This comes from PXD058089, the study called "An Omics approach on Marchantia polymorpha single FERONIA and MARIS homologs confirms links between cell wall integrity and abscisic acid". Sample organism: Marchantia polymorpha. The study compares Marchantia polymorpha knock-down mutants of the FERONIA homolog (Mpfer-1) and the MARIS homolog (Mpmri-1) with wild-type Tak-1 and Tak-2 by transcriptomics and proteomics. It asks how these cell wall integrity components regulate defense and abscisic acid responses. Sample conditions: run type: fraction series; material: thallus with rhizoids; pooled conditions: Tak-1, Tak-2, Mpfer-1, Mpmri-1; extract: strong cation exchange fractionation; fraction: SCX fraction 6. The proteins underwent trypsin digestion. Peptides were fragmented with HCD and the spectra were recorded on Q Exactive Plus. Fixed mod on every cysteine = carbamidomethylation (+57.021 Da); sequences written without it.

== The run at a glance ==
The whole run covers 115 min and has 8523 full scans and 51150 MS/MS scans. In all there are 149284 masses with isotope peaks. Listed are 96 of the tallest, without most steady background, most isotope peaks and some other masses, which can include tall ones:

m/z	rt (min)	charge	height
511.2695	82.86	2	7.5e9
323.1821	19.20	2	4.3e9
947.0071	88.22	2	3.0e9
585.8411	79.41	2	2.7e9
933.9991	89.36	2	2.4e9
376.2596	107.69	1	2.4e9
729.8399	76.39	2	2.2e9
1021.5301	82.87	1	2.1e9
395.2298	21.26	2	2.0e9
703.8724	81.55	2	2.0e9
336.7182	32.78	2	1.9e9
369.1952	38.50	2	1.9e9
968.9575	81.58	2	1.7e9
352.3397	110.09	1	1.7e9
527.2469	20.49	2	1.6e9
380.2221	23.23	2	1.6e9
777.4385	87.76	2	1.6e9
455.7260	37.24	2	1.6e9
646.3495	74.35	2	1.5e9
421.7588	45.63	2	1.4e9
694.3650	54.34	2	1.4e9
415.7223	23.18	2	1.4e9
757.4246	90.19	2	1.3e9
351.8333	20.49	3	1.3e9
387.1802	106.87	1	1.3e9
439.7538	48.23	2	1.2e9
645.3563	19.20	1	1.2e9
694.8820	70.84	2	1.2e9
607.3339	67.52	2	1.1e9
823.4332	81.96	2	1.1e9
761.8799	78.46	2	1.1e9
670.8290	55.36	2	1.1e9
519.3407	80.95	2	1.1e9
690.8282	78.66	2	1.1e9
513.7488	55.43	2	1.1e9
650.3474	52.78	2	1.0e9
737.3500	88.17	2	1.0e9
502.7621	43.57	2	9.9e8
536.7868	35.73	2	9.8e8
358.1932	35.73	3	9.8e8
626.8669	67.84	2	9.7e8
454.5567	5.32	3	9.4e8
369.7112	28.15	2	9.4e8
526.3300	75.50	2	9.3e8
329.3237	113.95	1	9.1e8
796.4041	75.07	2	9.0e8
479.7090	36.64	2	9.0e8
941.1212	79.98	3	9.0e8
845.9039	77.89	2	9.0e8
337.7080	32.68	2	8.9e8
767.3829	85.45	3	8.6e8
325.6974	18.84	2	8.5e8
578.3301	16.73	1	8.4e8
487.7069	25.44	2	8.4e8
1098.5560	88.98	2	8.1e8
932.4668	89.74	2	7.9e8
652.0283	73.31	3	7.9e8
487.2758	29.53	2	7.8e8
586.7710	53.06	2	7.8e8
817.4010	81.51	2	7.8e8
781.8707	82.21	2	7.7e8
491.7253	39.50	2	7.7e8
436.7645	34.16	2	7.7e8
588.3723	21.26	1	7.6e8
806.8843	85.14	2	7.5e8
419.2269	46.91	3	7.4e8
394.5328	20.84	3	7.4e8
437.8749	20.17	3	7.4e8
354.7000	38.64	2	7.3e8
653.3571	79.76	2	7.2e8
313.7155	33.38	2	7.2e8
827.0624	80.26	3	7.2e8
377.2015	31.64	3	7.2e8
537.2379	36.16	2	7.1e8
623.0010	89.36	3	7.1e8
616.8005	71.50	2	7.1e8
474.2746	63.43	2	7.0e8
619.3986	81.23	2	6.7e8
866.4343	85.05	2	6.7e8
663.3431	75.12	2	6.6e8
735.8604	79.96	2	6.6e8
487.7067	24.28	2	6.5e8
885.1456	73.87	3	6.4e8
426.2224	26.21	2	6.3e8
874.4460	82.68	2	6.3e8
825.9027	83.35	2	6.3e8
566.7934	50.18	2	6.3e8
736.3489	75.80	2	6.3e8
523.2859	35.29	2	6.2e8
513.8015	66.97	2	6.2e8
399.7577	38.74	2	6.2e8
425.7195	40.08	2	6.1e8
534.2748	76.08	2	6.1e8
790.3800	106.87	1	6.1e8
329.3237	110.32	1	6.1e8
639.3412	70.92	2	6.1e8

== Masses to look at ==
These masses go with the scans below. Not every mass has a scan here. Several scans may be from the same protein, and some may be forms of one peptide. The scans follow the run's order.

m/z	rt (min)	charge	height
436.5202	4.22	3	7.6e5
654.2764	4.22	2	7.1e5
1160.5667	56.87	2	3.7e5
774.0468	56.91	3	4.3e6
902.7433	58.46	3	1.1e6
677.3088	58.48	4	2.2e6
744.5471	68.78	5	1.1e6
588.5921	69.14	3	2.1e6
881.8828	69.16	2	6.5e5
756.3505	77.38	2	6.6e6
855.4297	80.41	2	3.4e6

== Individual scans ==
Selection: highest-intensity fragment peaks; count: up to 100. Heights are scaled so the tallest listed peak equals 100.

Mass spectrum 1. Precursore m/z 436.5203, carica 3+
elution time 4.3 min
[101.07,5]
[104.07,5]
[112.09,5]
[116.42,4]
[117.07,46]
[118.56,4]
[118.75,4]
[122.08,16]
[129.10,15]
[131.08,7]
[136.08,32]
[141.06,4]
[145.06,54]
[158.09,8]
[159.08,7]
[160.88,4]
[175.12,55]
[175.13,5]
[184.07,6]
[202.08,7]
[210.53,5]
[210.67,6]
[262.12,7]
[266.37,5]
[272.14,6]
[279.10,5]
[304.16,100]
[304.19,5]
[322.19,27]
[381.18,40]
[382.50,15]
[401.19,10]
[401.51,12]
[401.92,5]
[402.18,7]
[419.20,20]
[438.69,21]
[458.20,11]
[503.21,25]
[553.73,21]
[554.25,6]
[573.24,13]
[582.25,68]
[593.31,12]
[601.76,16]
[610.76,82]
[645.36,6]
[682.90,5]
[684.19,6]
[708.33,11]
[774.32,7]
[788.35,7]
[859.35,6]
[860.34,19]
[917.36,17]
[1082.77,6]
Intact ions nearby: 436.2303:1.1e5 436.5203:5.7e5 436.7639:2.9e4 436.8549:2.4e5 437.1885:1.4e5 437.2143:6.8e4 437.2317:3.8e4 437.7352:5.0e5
Match: SGGTEDGERDER
Confidence: almost certain
Source protein: Uncharacterized protein (AXG93_441s1190, A0A176W2S6)
Marked peaks: 112.09: immonium R-NH3, 117.07: a2, 131.08: GT-CO internal, 145.06: b2, 158.09: y1-NH3, 159.08: GT internal, 175.12: y1, 184.07: b3-H2O, 202.08: b3, 272.14: RD internal, 304.16: y2, 381.18: y6++, 438.69: y7++, 458.20: DGER internal, 503.21: y8++, 553.73: y9++, 573.24: y10-H2O++, 582.25: y10++, 601.76: y11-H2O++, 610.76: y11++, 859.35: y7-NH3

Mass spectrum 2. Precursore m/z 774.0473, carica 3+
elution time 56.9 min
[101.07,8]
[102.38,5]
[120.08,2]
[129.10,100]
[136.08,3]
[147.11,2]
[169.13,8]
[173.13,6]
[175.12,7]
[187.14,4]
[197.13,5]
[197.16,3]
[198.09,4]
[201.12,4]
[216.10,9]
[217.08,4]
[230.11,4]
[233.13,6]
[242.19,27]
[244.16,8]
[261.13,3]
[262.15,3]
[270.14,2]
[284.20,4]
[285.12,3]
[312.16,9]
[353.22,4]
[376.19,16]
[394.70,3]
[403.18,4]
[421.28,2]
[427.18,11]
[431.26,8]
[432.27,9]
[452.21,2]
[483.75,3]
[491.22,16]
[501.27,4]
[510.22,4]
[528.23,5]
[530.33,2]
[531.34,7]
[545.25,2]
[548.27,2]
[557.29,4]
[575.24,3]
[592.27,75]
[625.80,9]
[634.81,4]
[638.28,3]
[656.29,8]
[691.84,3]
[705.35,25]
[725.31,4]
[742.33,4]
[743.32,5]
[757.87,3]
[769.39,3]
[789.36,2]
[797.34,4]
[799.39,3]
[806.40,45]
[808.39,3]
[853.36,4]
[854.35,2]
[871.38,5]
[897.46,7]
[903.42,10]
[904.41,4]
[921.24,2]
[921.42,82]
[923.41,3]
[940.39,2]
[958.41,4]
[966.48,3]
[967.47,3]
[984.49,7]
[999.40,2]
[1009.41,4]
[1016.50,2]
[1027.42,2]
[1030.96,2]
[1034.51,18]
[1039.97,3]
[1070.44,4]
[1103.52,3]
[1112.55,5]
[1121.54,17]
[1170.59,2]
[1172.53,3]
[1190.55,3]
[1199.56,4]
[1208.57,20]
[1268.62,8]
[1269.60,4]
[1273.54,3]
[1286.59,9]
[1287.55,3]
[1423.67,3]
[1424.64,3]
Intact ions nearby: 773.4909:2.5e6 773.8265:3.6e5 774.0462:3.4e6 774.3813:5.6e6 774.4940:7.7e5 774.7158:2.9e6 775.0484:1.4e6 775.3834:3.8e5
Match: LKPVDDTQSQSSIDTITDNSR
Confidence: almost certain
Source protein: Uncharacterized protein (AXG93_441s1190, A0A176W2S6)
Marked peaks: 101.07: immonium Q, 169.13: PV-CO internal, 173.13: SI-CO internal, 175.12: y1, 197.13: PV internal, 198.09: QS-H2O internal, 201.12: SI internal, 216.10: QS internal, 217.08: DT internal, 230.11: TQ internal, 242.19: b2, 262.15: y2, 312.16: PVD internal, 376.19: y3, 394.70: y7-H2O++, 403.18: SSID internal, 421.28: b4-NH3, 427.18: PVDD internal, 452.21: y8-H2O++, 483.75: b9-H2O++, 491.22: y4, 528.23: PVDDT internal, 548.27: b10-NH3++, 575.24: y5-NH3, 592.27: y5, 634.81: b12-H2O++, 656.29: PVDDTQ internal, 691.84: b13-NH3++, 705.35: y6, 757.87: b14++, 789.36: y7-NH3, 799.39: b15-H2O++, 806.40: y7, 808.39: b15++, 897.46: b8, 903.42: y8-H2O, 904.41: y8-NH3, 921.42: y8, 966.48: b9-H2O, 967.47: b9-NH3, 984.49: b9, 1016.50: y9-H2O, 1030.96: y19-H2O++, 1034.51: y9, 1039.97: y19++, 1103.52: y10-H2O, 1112.55: b10, 1121.54: y10, 1190.55: y11-H2O, 1208.57: y11, 1268.62: b12-H2O, 1269.60: b12-NH3, 1423.67: y13

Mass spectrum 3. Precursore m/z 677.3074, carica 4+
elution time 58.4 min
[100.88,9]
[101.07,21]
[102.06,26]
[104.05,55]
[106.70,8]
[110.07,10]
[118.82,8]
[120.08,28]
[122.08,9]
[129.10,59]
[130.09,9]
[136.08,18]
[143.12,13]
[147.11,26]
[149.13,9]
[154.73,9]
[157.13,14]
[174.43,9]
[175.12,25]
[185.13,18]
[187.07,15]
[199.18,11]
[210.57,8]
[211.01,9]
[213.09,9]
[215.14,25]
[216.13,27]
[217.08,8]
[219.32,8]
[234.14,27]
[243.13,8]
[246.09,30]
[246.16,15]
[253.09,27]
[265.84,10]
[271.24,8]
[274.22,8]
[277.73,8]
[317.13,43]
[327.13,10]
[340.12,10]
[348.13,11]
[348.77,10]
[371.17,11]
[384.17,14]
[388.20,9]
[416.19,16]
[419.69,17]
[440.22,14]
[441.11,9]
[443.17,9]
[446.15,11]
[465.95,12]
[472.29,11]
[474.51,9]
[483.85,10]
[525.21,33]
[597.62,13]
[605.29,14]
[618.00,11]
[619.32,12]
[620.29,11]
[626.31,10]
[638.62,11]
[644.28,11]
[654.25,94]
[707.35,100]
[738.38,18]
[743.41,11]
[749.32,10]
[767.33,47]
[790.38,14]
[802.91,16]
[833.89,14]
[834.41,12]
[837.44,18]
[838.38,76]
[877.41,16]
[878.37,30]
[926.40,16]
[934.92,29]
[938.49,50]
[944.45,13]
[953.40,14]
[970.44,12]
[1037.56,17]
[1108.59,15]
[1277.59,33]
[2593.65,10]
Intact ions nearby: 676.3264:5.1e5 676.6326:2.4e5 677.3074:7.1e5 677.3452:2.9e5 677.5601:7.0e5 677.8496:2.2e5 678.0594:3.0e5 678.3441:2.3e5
Match: DHSNAELADSSSSKPDNLMGSTDLSK
Confidence: almost certain
Source protein: Uncharacterized protein (AXG93_441s1190, A0A176W2S6)
Marked peaks: 102.06: immonium E, 104.05: immonium M, 110.07: immonium H, 129.10: y1-H2O, 130.09: y1-NH3, 147.11: y1, 157.13: LA-CO internal, 185.13: LA internal, 187.07: AD internal, 213.09: PD internal, 215.14: EL-CO internal, 216.13: y2-H2O, 217.08: TD internal, 234.14: y2, 243.13: EL internal, 253.09: b2, 327.13: PDN internal, 340.12: b3, 384.17: b7++, 416.19: NLMG internal, 419.69: b8++, 525.21: b5, 654.25: b6, 707.35: y7, 749.32: b7-H2O, 767.33: b7, 790.38: y15++, 833.89: y16++, 838.38: b8, 877.41: y17++, 878.37: b17++, 926.40: b18-NH3++, 934.92: b18++, 953.40: b9, 970.44: y19++, 1277.59: y12

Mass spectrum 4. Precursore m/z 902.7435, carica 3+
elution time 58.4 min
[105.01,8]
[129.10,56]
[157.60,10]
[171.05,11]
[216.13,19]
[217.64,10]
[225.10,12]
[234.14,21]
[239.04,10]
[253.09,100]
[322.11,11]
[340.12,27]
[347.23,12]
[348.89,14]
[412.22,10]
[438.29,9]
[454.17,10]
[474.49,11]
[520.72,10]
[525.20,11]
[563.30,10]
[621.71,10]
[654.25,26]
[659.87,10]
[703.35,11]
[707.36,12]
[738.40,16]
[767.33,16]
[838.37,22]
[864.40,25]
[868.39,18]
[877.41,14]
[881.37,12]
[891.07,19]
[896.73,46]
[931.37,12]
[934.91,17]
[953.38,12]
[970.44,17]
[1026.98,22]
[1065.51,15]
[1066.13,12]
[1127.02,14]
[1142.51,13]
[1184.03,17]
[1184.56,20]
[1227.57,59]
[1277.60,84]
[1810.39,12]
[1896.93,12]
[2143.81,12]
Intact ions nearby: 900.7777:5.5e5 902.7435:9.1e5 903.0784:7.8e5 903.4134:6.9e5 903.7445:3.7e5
Same neutral mass as scan 3, in a different charge state and at about the same time. Shared peaks include that scan's b8, b9, b18++, y2, y7, y12, y17++ and y19++.
Match: DHSNAELADSSSSKPDNLMGSTDLSK
Confidence: almost certain
Source protein: Uncharacterized protein (AXG93_441s1190, A0A176W2S6)
Marked peaks: 129.10: y1-H2O, 216.13: y2-H2O, 225.10: a2, 234.14: y2, 253.09: b2, 322.11: b3-H2O, 340.12: b3, 347.23: y3, 454.17: b4, 520.72: b10++, 525.20: b5, 563.30: y5, 654.25: b6, 703.35: y13++, 707.36: y7, 767.33: b7, 838.37: b8, 864.40: y25+++, 877.41: y17++, 896.73: prec-H2O+++, 934.91: b18++, 953.38: b9, 970.44: y19++, 1026.98: y20++, 1065.51: y10, 1127.02: y22++, 1227.57: y24++, 1277.60: y12

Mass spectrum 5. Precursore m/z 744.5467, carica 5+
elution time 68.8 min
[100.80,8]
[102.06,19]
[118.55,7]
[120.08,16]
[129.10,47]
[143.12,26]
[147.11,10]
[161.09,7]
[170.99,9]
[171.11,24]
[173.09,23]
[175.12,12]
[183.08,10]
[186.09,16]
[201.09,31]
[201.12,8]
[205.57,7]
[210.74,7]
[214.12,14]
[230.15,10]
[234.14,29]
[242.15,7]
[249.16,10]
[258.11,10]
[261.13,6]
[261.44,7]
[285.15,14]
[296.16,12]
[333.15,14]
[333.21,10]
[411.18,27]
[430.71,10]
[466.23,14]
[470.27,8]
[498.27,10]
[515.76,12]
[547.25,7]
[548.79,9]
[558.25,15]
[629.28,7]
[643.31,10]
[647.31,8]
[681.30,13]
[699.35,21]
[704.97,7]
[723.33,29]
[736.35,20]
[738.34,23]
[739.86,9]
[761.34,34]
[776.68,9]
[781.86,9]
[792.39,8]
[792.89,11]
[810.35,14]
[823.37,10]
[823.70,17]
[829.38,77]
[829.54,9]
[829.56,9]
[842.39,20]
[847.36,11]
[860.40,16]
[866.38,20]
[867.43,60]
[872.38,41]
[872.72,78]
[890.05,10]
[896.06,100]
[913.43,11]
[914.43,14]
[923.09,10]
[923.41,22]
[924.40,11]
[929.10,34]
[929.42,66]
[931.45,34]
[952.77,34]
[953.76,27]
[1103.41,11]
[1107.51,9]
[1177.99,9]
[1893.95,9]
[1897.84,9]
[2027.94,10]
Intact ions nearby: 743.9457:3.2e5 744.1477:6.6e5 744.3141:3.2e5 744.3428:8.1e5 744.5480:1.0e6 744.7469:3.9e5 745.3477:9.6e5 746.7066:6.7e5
Match: EALDFANVAVAEGTDDRENDGEATETKPNGEHVSK with an M+3 precursor
Confidence: highly likely
Also possible: EALDFANVAVAEGTDDREN(deam)DGEATETKPNGEHVSK with an M+2 precursor - less likely
Source protein: Uncharacterized protein (AXG93_441s1190, A0A176W2S6)
Marked peaks for the leading candidate: 102.06: a1, 120.08: immonium F, 129.10: y1-H2O, 143.12: VA-CO internal, 147.11: y1, 171.11: VA internal, 173.09: a2, 183.08: b2-H2O, 186.09: AN internal, 201.09: b2, 214.12: NV internal, 230.15: TK internal, 234.14: y2, 242.15: AVA internal, 258.11: AEG internal, 285.15: ANV internal, 296.16: b3-H2O, 333.15: FAN internal, 333.21: y3, 411.18: b4-H2O, 470.27: y4, 498.27: y9++, 548.79: y10++, 558.25: b5-H2O, 629.28: b6-H2O, 647.31: b6, 699.35: y13++, 738.34: y20+++, 761.34: b7, 776.68: y21+++, 792.39: y15++, 792.89: y15++ iso1, 810.35: y22+++, 829.38: y23+++, 842.39: b8-H2O, 860.40: b8, 867.43: y8, 872.38: y24+++, 872.72: y24+++ iso1, 896.06: y25+++, 913.43: b9-H2O, 914.43: b9-NH3, 929.10: y26+++, 931.45: b9, 952.77: y27+++

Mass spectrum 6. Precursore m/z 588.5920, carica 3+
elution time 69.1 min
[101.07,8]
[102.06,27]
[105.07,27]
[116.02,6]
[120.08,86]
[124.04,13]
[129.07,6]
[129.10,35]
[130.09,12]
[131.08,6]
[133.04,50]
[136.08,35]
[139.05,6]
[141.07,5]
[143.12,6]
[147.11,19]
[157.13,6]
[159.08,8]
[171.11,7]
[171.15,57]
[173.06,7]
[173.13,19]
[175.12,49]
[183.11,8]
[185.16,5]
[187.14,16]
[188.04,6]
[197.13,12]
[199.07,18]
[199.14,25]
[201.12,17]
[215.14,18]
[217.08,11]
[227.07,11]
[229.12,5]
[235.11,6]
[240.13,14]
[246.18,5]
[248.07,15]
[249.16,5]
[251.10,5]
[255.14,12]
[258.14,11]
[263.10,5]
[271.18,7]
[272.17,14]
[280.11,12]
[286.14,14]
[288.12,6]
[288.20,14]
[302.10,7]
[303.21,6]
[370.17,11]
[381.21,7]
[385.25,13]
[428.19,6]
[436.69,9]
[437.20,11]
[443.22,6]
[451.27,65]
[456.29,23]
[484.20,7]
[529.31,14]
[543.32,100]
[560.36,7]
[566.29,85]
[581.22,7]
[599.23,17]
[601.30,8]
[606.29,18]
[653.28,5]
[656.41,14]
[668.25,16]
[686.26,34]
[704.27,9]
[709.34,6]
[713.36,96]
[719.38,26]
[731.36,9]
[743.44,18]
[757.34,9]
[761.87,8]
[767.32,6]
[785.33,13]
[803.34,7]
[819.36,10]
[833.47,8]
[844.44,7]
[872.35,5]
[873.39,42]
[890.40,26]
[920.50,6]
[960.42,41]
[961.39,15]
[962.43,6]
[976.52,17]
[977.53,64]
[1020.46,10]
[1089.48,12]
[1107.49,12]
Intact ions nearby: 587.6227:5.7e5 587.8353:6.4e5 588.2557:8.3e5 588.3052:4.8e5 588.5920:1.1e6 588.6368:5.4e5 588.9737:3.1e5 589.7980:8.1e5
Match: EDEKDSVSCFDYLR with an M+1 precursor
Confidence: almost certain
Source protein: Uncharacterized protein (AXG93_441s1190, A0A176W2S6)
Marked peaks: 102.06: a1, 120.08: immonium F, 133.04: immonium C(cam), 136.08: immonium Y, 175.12: y1, 217.08: a2, 227.07: b2-H2O, 271.18: y2-NH3, 288.20: y2, 428.19: y6-H2O++, 436.69: b8-H2O++, 437.20: y6++, 451.27: y3, 484.20: b4-H2O, 566.29: y4, 599.23: b10++, 686.26: b6-H2O, 704.27: b6, 713.36: y5, 785.33: b7-H2O, 803.34: b7, 873.39: y6, 960.42: y7

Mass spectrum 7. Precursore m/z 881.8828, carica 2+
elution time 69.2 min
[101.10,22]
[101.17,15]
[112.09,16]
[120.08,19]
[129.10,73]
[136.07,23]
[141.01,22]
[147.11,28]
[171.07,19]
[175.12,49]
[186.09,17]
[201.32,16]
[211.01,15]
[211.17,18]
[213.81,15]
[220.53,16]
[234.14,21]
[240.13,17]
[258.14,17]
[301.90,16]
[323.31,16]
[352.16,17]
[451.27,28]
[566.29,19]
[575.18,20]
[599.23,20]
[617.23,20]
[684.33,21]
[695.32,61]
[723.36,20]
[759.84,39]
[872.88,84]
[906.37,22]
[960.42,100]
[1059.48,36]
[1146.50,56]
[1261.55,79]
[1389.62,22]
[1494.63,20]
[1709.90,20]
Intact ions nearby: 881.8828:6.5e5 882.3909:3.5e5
Match: EDEKDSVSCFDYLR
Confidence: almost certain
Source protein: Uncharacterized protein (AXG93_441s1190, A0A176W2S6)
Marked peaks: 112.09: immonium R-NH3, 120.08: immonium F, 136.07: immonium Y, 175.12: y1, 240.13: EK-H2O internal, 258.14: EK internal, 451.27: y3, 566.29: y4, 599.23: b10++, 617.23: b5, 695.32: y11++, 759.84: y12++, 872.88: prec-H2O++, 960.42: y7, 1059.48: y8, 1146.50: y9, 1261.55: y10, 1389.62: y11

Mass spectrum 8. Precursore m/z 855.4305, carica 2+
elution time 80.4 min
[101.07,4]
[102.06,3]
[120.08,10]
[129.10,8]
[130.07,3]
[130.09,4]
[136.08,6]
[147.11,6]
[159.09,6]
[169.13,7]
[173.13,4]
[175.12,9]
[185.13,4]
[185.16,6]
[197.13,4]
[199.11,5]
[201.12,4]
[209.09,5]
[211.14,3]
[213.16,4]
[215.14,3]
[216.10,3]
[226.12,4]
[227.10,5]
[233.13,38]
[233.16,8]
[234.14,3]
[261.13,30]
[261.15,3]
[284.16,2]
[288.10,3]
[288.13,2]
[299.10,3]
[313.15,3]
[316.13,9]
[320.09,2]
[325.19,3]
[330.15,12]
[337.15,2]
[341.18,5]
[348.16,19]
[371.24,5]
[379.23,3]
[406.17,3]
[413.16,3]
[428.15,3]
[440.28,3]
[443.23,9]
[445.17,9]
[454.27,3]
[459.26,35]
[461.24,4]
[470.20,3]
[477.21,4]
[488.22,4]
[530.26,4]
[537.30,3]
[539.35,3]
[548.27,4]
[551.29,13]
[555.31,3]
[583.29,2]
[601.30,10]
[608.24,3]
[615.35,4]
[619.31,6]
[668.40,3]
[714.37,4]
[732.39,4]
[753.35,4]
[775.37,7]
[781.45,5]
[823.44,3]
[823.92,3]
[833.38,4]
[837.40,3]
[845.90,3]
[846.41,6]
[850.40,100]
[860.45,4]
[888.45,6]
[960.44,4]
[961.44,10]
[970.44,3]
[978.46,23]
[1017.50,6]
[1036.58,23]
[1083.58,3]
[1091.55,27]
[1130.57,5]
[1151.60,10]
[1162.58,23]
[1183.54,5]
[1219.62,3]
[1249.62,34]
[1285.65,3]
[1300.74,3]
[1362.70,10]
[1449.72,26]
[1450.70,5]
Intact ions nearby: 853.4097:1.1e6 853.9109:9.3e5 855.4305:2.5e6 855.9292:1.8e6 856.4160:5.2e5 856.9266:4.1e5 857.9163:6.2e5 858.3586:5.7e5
Match: WEEIDPASPLAEPVR with an M+1 precursor
Confidence: about even
Source protein: Uncharacterized protein (AXG93_441s1190, A0A176W2S6), if the peptide is right
Marked peaks: 102.06: immonium E, 159.09: immonium W, 175.12: y1, 288.13: a2, 316.13: b2, 371.24: y3, 445.17: b3, 781.45: y7, 846.41: prec-NH3++, 1036.58: y10, 1151.60: y11

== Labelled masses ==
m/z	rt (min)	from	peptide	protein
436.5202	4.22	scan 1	SGGTEDGERDER	Uncharacterized protein (A0A176W2S6)
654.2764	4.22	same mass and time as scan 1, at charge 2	SGGTEDGERDER	Uncharacterized protein (A0A176W2S6)
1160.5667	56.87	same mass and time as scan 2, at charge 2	LKPVDDTQSQSSIDTITDNSR	Uncharacterized protein (A0A176W2S6)
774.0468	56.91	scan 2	LKPVDDTQSQSSIDTITDNSR	Uncharacterized protein (A0A176W2S6)
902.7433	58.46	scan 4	DHSNAELADSSSSKPDNLMGSTDLSK	Uncharacterized protein (A0A176W2S6)
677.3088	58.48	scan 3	DHSNAELADSSSSKPDNLMGSTDLSK	Uncharacterized protein (A0A176W2S6)
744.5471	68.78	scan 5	EALDFANVAVAEGTDDRENDGEATETKPNGEHVSK with an M+3 precursor	Uncharacterized protein (A0A176W2S6)
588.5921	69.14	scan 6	EDEKDSVSCFDYLR with an M+1 precursor	Uncharacterized protein (A0A176W2S6)
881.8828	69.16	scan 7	EDEKDSVSCFDYLR	Uncharacterized protein (A0A176W2S6)
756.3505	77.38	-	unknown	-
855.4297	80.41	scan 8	WEEIDPASPLAEPVR with an M+1 precursor (uncertain)	Uncharacterized protein (A0A176W2S6), if the peptide is right

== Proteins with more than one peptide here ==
- Scans 1, 2, 3, 4, 5, 6 and 7: 5 peptides of Uncharacterized protein (AXG93_441s1190, A0A176W2S6). These scans cover residues 168-202, 358-369, 438-463, 689-709 and 1047-1060 of its 1893 residues. Scan 8 may belong here too.